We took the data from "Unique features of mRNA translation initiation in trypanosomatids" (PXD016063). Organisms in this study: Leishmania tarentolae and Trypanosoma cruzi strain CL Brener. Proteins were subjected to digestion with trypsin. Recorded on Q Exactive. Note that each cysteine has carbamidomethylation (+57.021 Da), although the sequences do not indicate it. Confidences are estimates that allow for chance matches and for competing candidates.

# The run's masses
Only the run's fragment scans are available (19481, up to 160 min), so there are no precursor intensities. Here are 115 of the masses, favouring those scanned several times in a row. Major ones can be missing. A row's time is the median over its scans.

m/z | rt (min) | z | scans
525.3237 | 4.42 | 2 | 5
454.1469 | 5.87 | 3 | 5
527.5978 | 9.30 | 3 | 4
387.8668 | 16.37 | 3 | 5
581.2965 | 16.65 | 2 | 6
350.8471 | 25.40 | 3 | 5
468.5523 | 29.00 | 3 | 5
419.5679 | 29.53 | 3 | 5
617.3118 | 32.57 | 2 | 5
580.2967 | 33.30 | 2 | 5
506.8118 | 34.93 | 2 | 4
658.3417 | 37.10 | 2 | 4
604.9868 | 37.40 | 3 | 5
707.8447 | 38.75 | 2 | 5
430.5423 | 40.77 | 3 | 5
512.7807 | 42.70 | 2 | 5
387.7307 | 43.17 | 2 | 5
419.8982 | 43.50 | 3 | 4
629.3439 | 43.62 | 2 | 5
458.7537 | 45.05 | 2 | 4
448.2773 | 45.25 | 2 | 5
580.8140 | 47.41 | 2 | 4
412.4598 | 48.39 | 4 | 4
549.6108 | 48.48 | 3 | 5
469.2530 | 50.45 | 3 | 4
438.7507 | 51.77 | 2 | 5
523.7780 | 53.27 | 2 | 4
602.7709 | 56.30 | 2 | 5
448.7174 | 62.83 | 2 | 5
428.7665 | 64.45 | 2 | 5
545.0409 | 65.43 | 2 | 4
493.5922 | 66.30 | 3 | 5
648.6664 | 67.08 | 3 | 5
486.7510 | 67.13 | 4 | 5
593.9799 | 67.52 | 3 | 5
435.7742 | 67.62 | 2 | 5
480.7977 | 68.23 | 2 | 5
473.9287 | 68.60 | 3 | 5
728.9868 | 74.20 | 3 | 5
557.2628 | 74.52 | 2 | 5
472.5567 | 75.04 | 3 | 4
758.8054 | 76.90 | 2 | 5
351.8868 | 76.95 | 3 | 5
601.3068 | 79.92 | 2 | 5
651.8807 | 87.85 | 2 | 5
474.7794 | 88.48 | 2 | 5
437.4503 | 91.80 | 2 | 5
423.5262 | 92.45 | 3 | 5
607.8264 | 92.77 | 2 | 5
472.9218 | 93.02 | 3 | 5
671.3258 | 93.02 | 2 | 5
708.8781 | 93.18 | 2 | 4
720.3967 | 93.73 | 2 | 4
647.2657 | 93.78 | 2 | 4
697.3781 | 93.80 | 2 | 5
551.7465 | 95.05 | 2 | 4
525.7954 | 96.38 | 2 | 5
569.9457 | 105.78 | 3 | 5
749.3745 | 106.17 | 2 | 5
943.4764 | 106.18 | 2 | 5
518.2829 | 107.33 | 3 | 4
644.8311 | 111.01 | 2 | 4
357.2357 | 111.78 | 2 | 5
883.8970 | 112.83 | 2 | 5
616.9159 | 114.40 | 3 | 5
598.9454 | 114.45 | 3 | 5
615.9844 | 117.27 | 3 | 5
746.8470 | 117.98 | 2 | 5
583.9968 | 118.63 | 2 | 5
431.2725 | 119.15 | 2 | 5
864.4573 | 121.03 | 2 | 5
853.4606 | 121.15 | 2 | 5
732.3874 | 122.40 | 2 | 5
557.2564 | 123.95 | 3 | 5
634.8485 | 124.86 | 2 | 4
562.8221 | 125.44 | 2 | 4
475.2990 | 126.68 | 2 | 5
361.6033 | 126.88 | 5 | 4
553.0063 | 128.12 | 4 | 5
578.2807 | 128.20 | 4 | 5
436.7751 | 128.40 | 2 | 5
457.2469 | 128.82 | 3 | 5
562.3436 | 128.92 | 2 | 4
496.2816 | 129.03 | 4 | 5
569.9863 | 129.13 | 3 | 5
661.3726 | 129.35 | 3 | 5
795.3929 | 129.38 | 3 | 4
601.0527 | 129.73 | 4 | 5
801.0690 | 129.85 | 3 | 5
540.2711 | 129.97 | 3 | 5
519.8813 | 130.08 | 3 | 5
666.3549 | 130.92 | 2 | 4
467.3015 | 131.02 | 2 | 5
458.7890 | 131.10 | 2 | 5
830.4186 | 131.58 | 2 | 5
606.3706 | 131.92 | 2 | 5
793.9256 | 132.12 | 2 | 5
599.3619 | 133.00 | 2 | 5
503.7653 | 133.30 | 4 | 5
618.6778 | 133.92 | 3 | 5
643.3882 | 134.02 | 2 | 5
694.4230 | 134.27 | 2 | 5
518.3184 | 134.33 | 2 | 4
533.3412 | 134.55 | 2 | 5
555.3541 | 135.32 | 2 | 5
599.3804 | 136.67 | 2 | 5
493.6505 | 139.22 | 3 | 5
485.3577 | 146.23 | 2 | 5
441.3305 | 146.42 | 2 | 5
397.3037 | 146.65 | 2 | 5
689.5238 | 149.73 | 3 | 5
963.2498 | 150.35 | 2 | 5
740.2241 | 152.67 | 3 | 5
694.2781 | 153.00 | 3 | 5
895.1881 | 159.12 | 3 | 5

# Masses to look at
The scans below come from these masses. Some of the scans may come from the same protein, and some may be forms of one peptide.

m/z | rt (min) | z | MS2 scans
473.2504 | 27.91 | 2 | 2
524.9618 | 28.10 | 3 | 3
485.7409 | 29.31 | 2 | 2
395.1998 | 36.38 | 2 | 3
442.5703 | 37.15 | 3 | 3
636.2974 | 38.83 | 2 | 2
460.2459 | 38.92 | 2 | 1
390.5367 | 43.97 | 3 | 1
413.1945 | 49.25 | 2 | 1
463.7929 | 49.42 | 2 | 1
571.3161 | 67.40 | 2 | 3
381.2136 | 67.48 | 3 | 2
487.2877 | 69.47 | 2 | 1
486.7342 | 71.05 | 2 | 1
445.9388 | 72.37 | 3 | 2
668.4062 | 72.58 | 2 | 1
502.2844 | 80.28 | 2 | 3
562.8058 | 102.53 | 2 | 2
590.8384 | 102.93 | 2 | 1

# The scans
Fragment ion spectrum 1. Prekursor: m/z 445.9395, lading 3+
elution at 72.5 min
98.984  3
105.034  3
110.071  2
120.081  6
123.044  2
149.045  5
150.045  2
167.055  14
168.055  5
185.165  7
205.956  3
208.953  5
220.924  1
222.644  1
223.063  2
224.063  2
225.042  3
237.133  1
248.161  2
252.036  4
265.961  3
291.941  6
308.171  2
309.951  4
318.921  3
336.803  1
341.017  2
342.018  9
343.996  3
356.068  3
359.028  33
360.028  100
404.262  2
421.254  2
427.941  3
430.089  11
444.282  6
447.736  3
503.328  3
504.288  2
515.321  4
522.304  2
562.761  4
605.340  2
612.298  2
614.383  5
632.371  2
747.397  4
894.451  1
Putative peptide: HVALTTVVAPVTK
Reliability: 90%
Fragment annotation:
  444.282 y4
  614.383 y6
  515.321 y5
  248.161 y2
  504.288 b5-H2O
  605.340 b6-H2O
  110.071 immonium H
  308.171 b3
  421.254 b4
  522.304 b5
  237.133 b2
  222.644 y4^2
Probably co-isolated: IVDDFDEVTKR (3+), giving y3 404.262, y4 503.328, y5 632.371, y6 747.397

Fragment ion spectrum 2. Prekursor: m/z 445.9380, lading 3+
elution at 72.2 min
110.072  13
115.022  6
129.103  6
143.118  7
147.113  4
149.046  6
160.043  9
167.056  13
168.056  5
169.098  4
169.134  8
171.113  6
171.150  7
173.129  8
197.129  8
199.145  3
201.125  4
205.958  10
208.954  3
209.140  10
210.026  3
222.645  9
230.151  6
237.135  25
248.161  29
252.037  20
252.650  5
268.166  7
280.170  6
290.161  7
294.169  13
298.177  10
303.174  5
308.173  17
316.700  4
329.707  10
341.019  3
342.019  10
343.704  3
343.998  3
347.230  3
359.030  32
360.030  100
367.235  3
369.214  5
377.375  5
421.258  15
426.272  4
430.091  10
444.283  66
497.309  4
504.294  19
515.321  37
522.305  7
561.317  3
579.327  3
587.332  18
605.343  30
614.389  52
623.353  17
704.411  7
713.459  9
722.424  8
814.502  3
Same precursor as scan 1 and at about the same time. Recurring here: that scan's b3, b4, b5, y2, y4, y4^2, y5 and y6.
Putative peptide: HVALTTVVAPVTK
Reliability: 99%
Fragment annotation:
  444.283 y4
  614.389 y6
  515.321 y5
  605.343 b6-H2O
  248.161 y2
  237.135 b2
  504.294 b5-H2O
  623.353 b6
  308.173 b3
  421.258 b4
  110.072 immonium H
  209.140 a2
  298.177 internal PVT
  713.459 y7
  222.645 y4^2
  169.134 internal PV-CO
  197.129 internal PV
  722.424 b7
  173.129 internal TV-CO
  704.411 b7-H2O
  290.161 b3-H2O
  171.150 internal VV-CO
  268.166 internal VAP
  522.305 b5
  143.118 internal VA-CO
  129.103 y1-H2O
  230.151 y2-H2O
  171.113 internal VA
  252.650 b5-H2O^2
  303.174 b6-H2O^2
  369.214 internal APVT
  147.113 y1
  426.272 y4-H2O
  169.098 internal AP
  497.309 y5-H2O
  201.125 internal TV
  347.230 y3
  199.145 internal VV
  367.235 internal VVAP
  814.502 y8

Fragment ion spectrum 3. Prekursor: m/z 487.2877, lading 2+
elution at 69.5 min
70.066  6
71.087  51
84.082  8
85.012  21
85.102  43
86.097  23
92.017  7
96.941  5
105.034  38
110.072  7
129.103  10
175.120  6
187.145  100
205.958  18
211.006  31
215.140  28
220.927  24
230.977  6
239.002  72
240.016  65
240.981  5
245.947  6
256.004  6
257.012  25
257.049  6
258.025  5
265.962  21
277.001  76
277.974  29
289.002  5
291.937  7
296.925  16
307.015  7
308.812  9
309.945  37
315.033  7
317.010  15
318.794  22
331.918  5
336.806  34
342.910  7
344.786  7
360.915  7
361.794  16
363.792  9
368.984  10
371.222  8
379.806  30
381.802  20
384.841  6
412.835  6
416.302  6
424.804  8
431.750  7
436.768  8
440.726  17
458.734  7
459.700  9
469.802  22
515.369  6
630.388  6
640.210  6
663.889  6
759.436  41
Putative peptide: TLEDVLKR
Reliability: 99%
Fragment annotation:
  187.145 a2
  759.436 y6
  215.140 b2
  86.097 immonium L/I
  436.768 y7^2
  84.082 immonium K-NH3
  371.222 y6-H2O^2
  515.369 y4
  630.388 y5
  416.302 y3
  175.120 y1

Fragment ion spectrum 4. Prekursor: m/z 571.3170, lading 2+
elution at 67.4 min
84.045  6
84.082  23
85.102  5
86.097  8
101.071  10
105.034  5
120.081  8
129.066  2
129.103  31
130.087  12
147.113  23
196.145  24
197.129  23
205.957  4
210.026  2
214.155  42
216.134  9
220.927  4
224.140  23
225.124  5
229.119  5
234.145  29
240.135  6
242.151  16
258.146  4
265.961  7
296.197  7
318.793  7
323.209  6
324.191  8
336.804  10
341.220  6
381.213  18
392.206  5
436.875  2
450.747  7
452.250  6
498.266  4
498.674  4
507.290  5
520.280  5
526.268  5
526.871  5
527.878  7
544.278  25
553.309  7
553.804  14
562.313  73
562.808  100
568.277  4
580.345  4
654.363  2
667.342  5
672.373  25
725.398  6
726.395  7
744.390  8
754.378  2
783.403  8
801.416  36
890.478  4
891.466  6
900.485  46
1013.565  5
Putative peptide: QLVEKYFSK
Reliability: 99%
Fragment annotation:
  562.808 p-NH3^2
  562.313 p-H2O^2
  900.485 y7
  214.155 a2
  801.416 y6
  129.103 y1-H2O
  234.145 y2
  544.278 y4
  672.373 y5
  84.082 immonium K-NH3
  147.113 y1
  224.140 b2-H2O
  381.213 y3
  242.151 b2
  130.087 y1-NH3
  101.071 a1
  216.134 y2-H2O
  783.403 y6-H2O
  744.390 b6-NH3
  324.191 b3-NH3
  86.097 immonium L/I
  120.081 immonium F
  450.747 y7^2
  323.209 b3-H2O
  891.466 b7-NH3
  240.135 internal EK-H2O
  341.220 b3
  84.045 immonium E-H2O
  452.250 b4-H2O
  229.119 internal VE
  507.290 y8^2
  392.206 y6-H2O^2
  1013.565 y8
  520.280 internal VEKY
  225.124 b2-NH3
  526.268 y4-H2O
  568.277 internal EKYF
  498.266 b8^2
  258.146 internal EK
  890.478 b7-H2O
  580.345 b5-H2O
  654.363 y5-H2O

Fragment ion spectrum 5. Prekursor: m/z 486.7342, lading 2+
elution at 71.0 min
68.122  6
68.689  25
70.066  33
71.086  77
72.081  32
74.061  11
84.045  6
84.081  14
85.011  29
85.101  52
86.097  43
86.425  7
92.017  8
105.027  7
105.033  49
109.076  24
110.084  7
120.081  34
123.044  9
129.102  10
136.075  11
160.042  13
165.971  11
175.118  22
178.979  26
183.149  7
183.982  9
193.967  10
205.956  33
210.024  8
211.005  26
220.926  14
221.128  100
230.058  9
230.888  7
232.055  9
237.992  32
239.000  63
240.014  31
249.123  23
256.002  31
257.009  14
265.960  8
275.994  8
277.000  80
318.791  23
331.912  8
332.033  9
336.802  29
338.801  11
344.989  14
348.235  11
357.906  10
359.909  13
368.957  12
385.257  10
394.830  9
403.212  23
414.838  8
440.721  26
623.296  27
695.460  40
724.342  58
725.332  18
Putative peptide: TFTGYPMR
Reliability: 90%
Fragment annotation:
  221.128 a2
  724.342 y6
  120.081 immonium F
  70.066 immonium P
  623.296 y5
  249.123 b2
  403.212 y3
  175.118 y1
  136.075 immonium Y
  74.061 a1

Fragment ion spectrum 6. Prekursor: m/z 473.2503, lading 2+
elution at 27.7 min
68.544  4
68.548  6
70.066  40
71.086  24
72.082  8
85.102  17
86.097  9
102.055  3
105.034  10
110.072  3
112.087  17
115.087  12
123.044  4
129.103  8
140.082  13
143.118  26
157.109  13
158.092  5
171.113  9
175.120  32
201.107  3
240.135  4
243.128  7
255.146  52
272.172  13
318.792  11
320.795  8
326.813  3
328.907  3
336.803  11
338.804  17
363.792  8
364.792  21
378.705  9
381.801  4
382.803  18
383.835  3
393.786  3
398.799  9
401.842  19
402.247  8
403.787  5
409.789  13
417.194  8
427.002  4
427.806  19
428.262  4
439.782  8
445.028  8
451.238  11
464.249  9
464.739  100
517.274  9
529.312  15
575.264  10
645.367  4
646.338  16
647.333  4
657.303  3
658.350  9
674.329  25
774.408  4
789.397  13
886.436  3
Putative peptide: RMETGVPR
Reliability: 99%
Fragment annotation:
  464.739 p-NH3^2
  255.146 y2-NH3
  70.066 immonium P
  175.120 y1
  674.329 b6
  112.087 immonium R-NH3
  646.338 a6
  529.312 y5
  157.109 y1-H2O
  789.397 y7
  272.172 y2
  575.264 b5
  464.249 p-H2O^2
  658.350 y6
  72.082 immonium V
  417.194 b3
  158.092 y1-NH3
  428.262 y4
  102.055 immonium E
  657.303 b6-NH3

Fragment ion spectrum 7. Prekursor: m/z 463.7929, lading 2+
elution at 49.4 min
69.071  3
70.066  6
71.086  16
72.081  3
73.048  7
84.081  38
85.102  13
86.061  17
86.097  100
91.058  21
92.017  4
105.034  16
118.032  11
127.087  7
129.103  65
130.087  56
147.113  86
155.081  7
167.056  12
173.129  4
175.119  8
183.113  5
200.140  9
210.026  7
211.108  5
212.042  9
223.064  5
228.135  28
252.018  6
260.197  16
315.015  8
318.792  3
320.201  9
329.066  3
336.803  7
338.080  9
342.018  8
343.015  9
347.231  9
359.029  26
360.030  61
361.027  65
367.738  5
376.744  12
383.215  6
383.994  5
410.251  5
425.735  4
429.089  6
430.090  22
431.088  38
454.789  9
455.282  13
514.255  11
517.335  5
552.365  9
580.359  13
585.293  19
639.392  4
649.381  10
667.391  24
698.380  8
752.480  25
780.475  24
Putative peptide: GPVRGISLK
Reliability: 99%
Fragment annotation:
  86.097 immonium L/I
  147.113 y1
  129.103 y1-H2O
  130.087 y1-NH3
  84.081 immonium K-NH3
  752.480 a8
  667.391 b7
  780.475 b8
  260.197 y2
  455.282 p-NH3^2
  580.359 b6
  649.381 b7-H2O
  552.365 a6
  454.789 p-H2O^2
  347.231 y3
  127.087 a2
  155.081 b2
  70.066 immonium P
  517.335 y5
  410.251 b4
  639.392 a7
  72.081 immonium V

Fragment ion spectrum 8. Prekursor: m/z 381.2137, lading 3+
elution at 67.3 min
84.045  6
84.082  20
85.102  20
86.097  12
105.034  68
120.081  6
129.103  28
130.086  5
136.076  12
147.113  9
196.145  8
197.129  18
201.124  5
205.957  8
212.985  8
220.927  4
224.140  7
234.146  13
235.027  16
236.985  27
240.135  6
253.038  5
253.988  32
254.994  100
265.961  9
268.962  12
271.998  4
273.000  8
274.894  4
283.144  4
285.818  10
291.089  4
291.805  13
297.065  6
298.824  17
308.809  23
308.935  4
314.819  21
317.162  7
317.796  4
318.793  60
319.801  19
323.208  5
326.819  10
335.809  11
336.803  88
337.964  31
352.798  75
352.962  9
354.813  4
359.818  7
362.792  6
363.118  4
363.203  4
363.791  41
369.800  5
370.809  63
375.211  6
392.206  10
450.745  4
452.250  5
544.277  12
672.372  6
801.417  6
Same neutral mass as scan 4, at another charge and at about the same time. Shared peaks include that scan's y1, y2, y4, y5, y6 and y7^2.
Putative peptide: QLVEKYFSK
Reliability: 90%
Fragment annotation:
  129.103 y1-H2O
  84.082 immonium K-NH3
  234.146 y2
  544.277 y4
  86.097 immonium L/I
  136.076 immonium Y
  392.206 y6-H2O^2
  147.113 y1
  224.140 b2-H2O
  84.045 immonium E-H2O
  801.417 y6
  120.081 immonium F
  375.211 p-H2O^3
  672.372 y5
  452.250 b4-H2O
  130.086 y1-NH3
  323.208 b3-H2O
  450.745 y7^2
  363.203 y3-H2O

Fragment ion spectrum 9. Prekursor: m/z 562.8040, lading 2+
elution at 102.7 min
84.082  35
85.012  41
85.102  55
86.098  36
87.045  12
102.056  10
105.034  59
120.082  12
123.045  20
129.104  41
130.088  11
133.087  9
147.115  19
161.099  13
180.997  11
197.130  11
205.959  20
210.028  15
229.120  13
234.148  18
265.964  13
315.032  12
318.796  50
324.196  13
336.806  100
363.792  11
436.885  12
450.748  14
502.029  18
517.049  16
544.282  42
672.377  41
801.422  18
Compared with scan 8, this peptide measures about 17.03 Da lighter. Recurring here: that scan's y1, y2, y4, y5, y6 and y7^2.
Putative peptide: [Gln->pyro-Glu]-QLVEKYFSK
Reliability: 99%
Fragment annotation:
  544.282 y4
  672.377 y5
  129.104 y1-H2O
  86.098 immonium L/I
  84.082 immonium K-NH3
  147.115 y1
  234.148 y2
  801.422 y6
  450.748 y7^2
  324.196 b3
  120.082 immonium F
  130.088 y1-NH3
  197.130 a2
  102.056 immonium E

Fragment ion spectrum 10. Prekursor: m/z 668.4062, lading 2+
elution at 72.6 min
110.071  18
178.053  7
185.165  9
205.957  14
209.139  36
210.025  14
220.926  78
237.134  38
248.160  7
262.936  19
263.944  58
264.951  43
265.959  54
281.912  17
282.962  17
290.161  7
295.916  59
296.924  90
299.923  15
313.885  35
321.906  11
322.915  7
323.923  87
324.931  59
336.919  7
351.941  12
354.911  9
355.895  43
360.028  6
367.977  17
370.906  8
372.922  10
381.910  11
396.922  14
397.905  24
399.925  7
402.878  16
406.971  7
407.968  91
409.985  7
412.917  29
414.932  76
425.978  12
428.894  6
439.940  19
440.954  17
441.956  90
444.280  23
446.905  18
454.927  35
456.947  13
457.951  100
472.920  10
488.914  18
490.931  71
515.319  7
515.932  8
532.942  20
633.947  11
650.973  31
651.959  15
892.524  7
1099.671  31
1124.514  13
Same neutral mass as scan 1, at another charge and at about the same time. Shared peaks include scan 1's b2, y2, y4 and y5.
Putative peptide: HVALTTVVAPVTK
Reliability: 90%
Fragment annotation:
  237.134 b2
  209.139 a2
  1099.671 y11
  444.280 y4
  110.071 immonium H
  248.160 y2
  290.161 b3-H2O
  515.319 y5
  892.524 b9

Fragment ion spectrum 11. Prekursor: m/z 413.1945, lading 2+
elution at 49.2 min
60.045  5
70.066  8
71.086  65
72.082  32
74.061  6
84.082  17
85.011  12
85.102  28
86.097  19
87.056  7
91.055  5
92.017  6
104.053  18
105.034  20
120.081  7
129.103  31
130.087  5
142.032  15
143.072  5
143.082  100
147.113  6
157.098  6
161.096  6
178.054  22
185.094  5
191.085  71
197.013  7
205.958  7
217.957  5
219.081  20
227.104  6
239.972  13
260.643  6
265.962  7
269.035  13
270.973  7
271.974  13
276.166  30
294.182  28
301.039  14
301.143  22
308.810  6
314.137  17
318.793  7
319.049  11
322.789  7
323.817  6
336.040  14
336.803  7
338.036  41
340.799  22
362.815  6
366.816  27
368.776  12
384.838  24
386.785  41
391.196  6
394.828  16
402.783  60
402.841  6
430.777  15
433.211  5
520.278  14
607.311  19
Putative peptide: SMSPEFK
Reliability: 90%
Fragment annotation:
  191.085 a2
  129.103 y1-H2O
  294.182 y2
  219.081 b2
  607.311 y5
  104.053 immonium M
  84.082 immonium K-NH3
  520.278 y4
  70.066 immonium P
  120.081 immonium F
  260.643 y4^2
  147.113 y1
  60.045 a1
  130.087 y1-NH3

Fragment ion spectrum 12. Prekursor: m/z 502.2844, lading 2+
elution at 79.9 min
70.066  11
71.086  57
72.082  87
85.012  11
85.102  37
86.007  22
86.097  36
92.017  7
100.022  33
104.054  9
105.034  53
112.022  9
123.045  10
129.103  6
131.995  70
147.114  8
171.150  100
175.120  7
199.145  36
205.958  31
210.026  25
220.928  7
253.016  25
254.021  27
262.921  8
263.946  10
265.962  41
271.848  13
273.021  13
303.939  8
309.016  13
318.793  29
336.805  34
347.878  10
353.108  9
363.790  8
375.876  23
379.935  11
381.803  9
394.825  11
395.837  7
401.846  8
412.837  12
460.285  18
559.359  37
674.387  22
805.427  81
Putative peptide: VVMDVTIAR
Reliability: 99%
Fragment annotation:
  171.150 a2
  72.082 immonium V
  805.427 y7
  559.359 y5
  199.145 b2
  86.097 immonium L/I
  674.387 y6
  460.285 y4
  104.054 immonium M
  175.120 y1

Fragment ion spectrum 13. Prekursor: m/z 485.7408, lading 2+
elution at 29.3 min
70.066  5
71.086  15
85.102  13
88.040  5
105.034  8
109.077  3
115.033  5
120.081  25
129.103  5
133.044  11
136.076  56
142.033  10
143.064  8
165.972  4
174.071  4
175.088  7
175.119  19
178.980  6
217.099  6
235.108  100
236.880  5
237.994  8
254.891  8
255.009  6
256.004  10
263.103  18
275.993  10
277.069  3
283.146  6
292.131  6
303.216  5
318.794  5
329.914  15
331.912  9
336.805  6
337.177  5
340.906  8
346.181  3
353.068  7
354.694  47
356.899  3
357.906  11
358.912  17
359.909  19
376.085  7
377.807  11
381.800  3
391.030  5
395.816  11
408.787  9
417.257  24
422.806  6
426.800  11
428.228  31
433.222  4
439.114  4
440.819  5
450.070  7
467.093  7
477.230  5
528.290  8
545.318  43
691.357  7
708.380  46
Putative peptide: DFYQNKR
Reliability: 99%
Fragment annotation:
  235.108 a2
  136.076 immonium Y
  354.694 y5^2
  708.380 y5
  545.318 y4
  428.228 y6^2
  120.081 immonium F
  417.257 y3
  175.119 y1
  263.103 b2
  528.290 y4-NH3
  691.357 y5-NH3
  292.131 internal YQ
  303.216 y2
  88.040 a1
  477.230 p-NH3^2
  346.181 y5-NH3^2

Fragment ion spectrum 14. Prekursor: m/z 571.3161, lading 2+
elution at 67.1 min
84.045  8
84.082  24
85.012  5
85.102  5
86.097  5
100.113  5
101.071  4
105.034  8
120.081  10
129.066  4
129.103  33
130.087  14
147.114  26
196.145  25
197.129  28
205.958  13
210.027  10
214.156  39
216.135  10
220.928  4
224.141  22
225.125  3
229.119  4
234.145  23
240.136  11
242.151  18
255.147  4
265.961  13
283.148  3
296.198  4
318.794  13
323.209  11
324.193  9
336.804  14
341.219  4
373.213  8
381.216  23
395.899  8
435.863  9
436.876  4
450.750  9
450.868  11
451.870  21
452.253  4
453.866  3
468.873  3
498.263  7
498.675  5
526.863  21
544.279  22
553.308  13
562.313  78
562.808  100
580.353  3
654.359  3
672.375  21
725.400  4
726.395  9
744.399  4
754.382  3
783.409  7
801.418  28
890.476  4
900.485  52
The same neutral mass as scan 8, at another charge and at about the same time. Shared peaks include scan 8's y1, y2, y4, y5, y6 and y7^2.
Putative peptide: QLVEKYFSK
Reliability: 99%
Fragment annotation:
  562.808 p-NH3^2
  562.313 p-H2O^2
  900.485 y7
  214.156 a2
  129.103 y1-H2O
  801.418 y6
  147.114 y1
  84.082 immonium K-NH3
  234.145 y2
  381.216 y3
  224.141 b2-H2O
  544.279 y4
  672.375 y5
  242.151 b2
  130.087 y1-NH3
  323.209 b3-H2O
  120.081 immonium F
  216.135 y2-H2O
  324.193 b3-NH3
  450.750 y7^2
  84.045 immonium E-H2O
  783.409 y6-H2O
  498.263 b8^2
  86.097 immonium L/I
  744.399 b6-NH3
  341.219 b3
  101.071 a1
  229.119 internal VE
  452.253 b4-H2O
  890.476 b7-H2O
  654.359 y5-H2O
  225.125 b2-NH3
  580.353 b5-H2O

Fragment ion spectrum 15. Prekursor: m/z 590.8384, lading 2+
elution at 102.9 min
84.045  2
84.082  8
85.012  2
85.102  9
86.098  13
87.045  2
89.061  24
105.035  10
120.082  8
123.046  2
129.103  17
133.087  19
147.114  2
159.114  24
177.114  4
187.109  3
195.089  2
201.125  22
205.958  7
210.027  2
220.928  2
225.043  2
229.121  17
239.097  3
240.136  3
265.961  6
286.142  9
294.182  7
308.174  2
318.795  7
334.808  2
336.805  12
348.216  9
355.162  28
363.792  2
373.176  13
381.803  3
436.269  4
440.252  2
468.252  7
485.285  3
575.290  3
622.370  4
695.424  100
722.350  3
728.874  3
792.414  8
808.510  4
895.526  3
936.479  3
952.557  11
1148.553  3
Putative peptide: DLGSIPIVNPR
Reliability: 99%
Fragment annotation:
  695.424 y6
  355.162 b4-H2O
  201.125 a2
  229.121 b2
  373.176 b4
  86.098 immonium L/I
  952.557 y9
  286.142 b3
  348.216 y6^2
  468.252 b5-H2O
  808.510 y7
  485.285 y4

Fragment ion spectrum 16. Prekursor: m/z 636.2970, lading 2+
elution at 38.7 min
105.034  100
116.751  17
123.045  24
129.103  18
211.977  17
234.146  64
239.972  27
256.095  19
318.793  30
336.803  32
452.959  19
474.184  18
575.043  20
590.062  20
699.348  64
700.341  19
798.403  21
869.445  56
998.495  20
Putative peptide: DSAEAVAHAADSK
Reliability: 90%
Fragment annotation:
  699.348 y7
  234.146 y2
  869.445 y9
  798.403 y8
  998.495 y10
  256.095 b3-H2O
  474.184 b5
  129.103 y1-H2O

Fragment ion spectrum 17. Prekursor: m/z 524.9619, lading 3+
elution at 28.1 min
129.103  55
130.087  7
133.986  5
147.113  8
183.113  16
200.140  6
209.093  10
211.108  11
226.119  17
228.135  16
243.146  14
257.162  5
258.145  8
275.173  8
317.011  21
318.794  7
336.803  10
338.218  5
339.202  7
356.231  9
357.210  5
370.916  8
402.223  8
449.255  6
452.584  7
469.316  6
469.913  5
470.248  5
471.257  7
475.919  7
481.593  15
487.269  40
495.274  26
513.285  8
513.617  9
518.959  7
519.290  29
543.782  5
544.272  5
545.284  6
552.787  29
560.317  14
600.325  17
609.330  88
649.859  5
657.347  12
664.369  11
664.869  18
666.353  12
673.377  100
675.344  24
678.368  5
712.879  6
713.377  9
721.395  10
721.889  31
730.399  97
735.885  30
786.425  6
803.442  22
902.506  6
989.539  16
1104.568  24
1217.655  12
Putative peptide: no reliable match

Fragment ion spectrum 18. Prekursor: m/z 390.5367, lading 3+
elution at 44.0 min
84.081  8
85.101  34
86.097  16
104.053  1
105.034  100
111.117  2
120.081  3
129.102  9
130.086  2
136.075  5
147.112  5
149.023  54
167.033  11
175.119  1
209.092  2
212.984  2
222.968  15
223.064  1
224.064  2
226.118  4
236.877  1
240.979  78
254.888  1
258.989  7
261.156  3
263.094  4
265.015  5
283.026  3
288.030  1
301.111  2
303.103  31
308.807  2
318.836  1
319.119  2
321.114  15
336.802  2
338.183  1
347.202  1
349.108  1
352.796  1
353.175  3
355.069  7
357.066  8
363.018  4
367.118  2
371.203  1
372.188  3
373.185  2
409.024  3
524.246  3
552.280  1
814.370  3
Putative peptide: LNKDFYQNK
Reliability: 90%
Fragment annotation:
  86.097 immonium L/I
  129.102 y1-H2O
  84.081 immonium K-NH3
  136.075 immonium Y
  147.112 y1
  372.188 y3-NH3
  814.370 y6
  261.156 y2
  120.081 immonium F
  130.086 y1-NH3
  552.280 y4
  371.203 y3-H2O

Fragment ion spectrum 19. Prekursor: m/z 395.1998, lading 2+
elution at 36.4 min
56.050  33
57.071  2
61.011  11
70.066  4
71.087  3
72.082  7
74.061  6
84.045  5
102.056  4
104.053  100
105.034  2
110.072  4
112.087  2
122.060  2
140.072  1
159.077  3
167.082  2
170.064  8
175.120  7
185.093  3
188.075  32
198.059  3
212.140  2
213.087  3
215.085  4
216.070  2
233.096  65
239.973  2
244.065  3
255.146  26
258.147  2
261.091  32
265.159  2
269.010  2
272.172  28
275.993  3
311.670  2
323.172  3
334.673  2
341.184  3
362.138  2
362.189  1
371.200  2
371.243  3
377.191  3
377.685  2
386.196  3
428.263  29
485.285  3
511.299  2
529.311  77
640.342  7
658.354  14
Compared with scan 6, the neutral mass is about 156.10 Da lighter. Shared peaks include that scan's y1, y2, y4, y5 and y6. Shifted by that mass: that scan's b3 to 261.091 (b2 here).
Putative peptide: METGVPR
Reliability: 99%
Fragment annotation:
  104.053 immonium M
  529.311 y5
  233.096 a2
  261.091 b2
  428.263 y4
  272.172 y2
  255.146 y2-NH3
  658.354 y6
  640.342 y6-H2O
  175.120 y1
  72.082 immonium V
  74.061 immonium T
  84.045 immonium E-H2O
  70.066 immonium P
  102.056 immonium E
  159.077 internal TG
  371.243 y3
  386.196 p-H2O^2
  112.087 immonium R-NH3
  362.138 b3
  265.159 y5^2
  258.147 internal TGV
  511.299 y5-H2O

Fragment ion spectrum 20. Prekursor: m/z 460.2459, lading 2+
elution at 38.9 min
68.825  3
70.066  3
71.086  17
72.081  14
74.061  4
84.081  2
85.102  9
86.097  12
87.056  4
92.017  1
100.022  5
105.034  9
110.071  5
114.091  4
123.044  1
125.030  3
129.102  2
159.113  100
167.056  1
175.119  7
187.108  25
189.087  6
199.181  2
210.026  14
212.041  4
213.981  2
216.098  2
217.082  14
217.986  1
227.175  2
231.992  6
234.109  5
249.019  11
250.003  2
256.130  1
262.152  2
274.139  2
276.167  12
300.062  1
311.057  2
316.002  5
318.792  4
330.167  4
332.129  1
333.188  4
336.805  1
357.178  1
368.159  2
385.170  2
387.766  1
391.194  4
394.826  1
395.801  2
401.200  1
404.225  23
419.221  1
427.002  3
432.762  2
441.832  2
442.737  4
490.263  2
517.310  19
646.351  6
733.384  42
Putative peptide: SVSEIAASR
Reliability: 99%
Fragment annotation:
  159.113 a2
  733.384 y7
  187.108 b2
  404.225 y4
  517.310 y5
  72.081 immonium V
  217.082 internal SE
  86.097 immonium L/I
  175.119 y1
  646.351 y6
  189.087 internal SE-CO
  333.188 y3
  330.167 internal SEI
  274.139 b3
  262.152 y2
  385.170 b4-H2O
  401.200 internal SEIA
  256.130 b3-H2O

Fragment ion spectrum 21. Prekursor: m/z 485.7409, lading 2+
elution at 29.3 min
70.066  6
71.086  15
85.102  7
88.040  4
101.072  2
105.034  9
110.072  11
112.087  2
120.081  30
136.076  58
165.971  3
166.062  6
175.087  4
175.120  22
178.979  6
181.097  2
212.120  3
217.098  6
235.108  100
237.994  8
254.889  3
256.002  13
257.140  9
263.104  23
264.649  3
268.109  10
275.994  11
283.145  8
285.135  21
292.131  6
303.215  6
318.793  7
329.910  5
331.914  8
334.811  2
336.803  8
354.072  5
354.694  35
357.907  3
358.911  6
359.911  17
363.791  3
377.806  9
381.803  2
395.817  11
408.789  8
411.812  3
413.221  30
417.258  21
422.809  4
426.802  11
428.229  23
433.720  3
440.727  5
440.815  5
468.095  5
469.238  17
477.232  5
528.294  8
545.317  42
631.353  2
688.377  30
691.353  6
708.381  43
Same precursor as scan 13 and at about the same time. Recurring here: that scan's b2, y1, y2, y3, y4, y5, y5^2 and y6^2.
Putative peptide: DFYQNKR
Reliability: 99%
Fragment annotation:
  235.108 a2
  136.076 immonium Y
  708.381 y5
  545.317 y4
  354.694 y5^2
  120.081 immonium F
  428.229 y6^2
  263.104 b2
  175.120 y1
  417.258 y3
  528.294 y4-NH3
  303.215 y2
  691.353 y5-NH3
  292.131 internal YQ
  477.232 p-NH3^2
  88.040 a1
  264.649 y4-NH3^2
  112.087 immonium R-NH3
  101.072 immonium Q

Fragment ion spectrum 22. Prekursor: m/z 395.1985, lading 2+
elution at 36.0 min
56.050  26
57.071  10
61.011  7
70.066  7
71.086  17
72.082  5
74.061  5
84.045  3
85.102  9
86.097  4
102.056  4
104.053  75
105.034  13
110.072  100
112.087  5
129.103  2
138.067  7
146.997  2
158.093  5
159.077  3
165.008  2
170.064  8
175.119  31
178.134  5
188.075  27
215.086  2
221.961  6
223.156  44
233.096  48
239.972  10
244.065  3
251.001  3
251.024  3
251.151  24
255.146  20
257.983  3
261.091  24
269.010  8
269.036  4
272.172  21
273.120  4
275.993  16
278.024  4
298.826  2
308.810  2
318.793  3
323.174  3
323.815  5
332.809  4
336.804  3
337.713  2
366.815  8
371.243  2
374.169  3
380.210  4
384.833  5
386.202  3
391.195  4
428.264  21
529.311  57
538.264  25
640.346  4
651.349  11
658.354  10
The same precursor as scan 19 and at about the same time. Recurring here: scan 19's b2, y1, y2, y3, y4, y5 and y6.
Putative peptide: METGVPR
Reliability: 99%
Fragment annotation:
  104.053 immonium M
  529.311 y5
  233.096 a2
  175.119 y1
  261.091 b2
  272.172 y2
  428.264 y4
  255.146 y2-NH3
  658.354 y6
  70.066 immonium P
  72.082 immonium V
  112.087 immonium R-NH3
  74.061 immonium T
  158.093 y1-NH3
  640.346 y6-H2O
  102.056 immonium E
  84.045 immonium E-H2O
  159.077 internal TG
  371.243 y3

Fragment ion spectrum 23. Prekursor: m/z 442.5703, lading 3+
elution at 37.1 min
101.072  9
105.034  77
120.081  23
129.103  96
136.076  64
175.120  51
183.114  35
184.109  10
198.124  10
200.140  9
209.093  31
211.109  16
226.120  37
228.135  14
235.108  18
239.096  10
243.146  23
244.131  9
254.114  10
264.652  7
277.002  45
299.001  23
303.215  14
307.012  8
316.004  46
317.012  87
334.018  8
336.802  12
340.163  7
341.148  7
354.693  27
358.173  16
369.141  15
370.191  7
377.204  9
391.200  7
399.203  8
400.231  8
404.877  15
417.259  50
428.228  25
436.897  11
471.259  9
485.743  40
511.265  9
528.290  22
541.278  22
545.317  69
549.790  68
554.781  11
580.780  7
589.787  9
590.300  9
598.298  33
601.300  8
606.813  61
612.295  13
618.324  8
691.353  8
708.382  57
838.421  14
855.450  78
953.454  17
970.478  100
Relative to scan 18, the neutral mass is about 156.10 Da heavier. Shifted by that mass: that scan's y1 to 303.215 (y2 here), y2 to 417.259 (y3 here), y4 to 708.382 (y5 here), y6 to 970.478 (y7 here).
Putative peptide: LNKDFYQNKR
Reliability: 99%
Fragment annotation:
  970.478 y7
  855.450 y6
  545.317 y4
  549.790 y8^2
  136.076 immonium Y
  606.813 y9^2
  708.382 y5
  175.120 y1
  417.259 y3
  485.743 y7^2
  598.298 y9-NH3^2
  354.693 y5^2
  428.228 y6^2
  120.081 immonium F
  243.146 internal NK
  541.278 y8-NH3^2
  528.290 y4-NH3
  953.454 y7-NH3
  211.109 b2-NH3
  358.173 internal NKD
  404.877 y9^3
  303.215 y2
  228.135 b2
  838.421 y6-NH3
  436.897 p-NH3^3
  101.072 immonium Q
  471.259 b4
  244.131 internal KD
  200.140 a2
  618.324 b5
  601.300 b5-NH3
  691.353 y5-NH3
  400.231 y3-NH3
  264.652 y4-NH3^2
  391.200 b6^2

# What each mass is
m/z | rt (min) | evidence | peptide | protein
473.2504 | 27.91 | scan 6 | RMETGVPR | 40S ribosomal protein S17, putative (Q4DK40)
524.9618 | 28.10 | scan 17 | no label | -
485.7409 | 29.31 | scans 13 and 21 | DFYQNKR | 40S ribosomal protein S17, putative (Q4DK40)
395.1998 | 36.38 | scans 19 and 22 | METGVPR | 40S ribosomal protein S17, putative (Q4DK40)
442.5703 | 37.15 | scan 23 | LNKDFYQNKR | 40S ribosomal protein S17, putative (Q4DK40)
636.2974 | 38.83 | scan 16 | DSAEAVAHAADSK | Small ribosomal subunit protein uS5 C-terminal domain-containing protein (Q4DYR0)
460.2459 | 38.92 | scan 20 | SVSEIAASR | Small ribosomal subunit protein uS5 C-terminal domain-containing protein (Q4DYR0)
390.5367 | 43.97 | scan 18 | LNKDFYQNK | 40S ribosomal protein S17, putative (Q4DK40)
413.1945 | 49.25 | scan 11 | SMSPEFK | Uncharacterized protein (Q4CTU7)
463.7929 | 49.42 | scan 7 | GPVRGISLK | 40S ribosomal protein S17, putative (Q4DK40)
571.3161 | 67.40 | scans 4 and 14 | QLVEKYFSK | 40S ribosomal protein S17, putative (Q4DK40)
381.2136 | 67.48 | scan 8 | QLVEKYFSK | 40S ribosomal protein S17, putative (Q4DK40)
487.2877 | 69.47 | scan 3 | TLEDVLKR | Small ribosomal subunit protein uS5 C-terminal domain-containing protein (Q4DYR0)
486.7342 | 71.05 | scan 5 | TFTGYPMR | Uncharacterized protein (Q4CTU7)
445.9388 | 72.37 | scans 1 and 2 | HVALTTVVAPVTK | 40S ribosomal protein S17, putative (Q4DK40)
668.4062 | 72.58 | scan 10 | HVALTTVVAPVTK | 40S ribosomal protein S17, putative (Q4DK40)
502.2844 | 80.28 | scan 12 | VVMDVTIAR | 40S ribosomal protein S17, putative (Q4DK40)
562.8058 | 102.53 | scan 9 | [Gln->pyro-Glu]-QLVEKYFSK | 40S ribosomal protein S17, putative (Q4DK40)
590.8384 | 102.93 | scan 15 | DLGSIPIVNPR | Small ribosomal subunit protein uS5 C-terminal domain-containing protein (Q4DYR0)

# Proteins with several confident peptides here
- Scans 1, 2, 4, 6, 7, 8, 9, 10, 12, 13, 14, 18, 19, 21, 22 and 23: 9 peptides of 40S ribosomal protein S17, putative (Tc00.1047053508827.70, Q4DK40, Trypanosoma cruzi). These scans cover residues 70-97, 119-127 and 166-186 of its 196 residues.
- Scans 3, 15, 16 and 20: 4 peptides of Small ribosomal subunit protein uS5 C-terminal domain-containing protein (Tc00.1047053507641.150, Q4DYR0, Trypanosoma cruzi). These scans cover residues 66-78, 281-289, 394-401 and 408-418 of its 434 residues.
- Scans 5 and 11: 2 peptides of Uncharacterized protein (Tc00.1047053507775.40, Q4CTU7, Trypanosoma cruzi). These scans cover residues 60-74 of its 180 residues.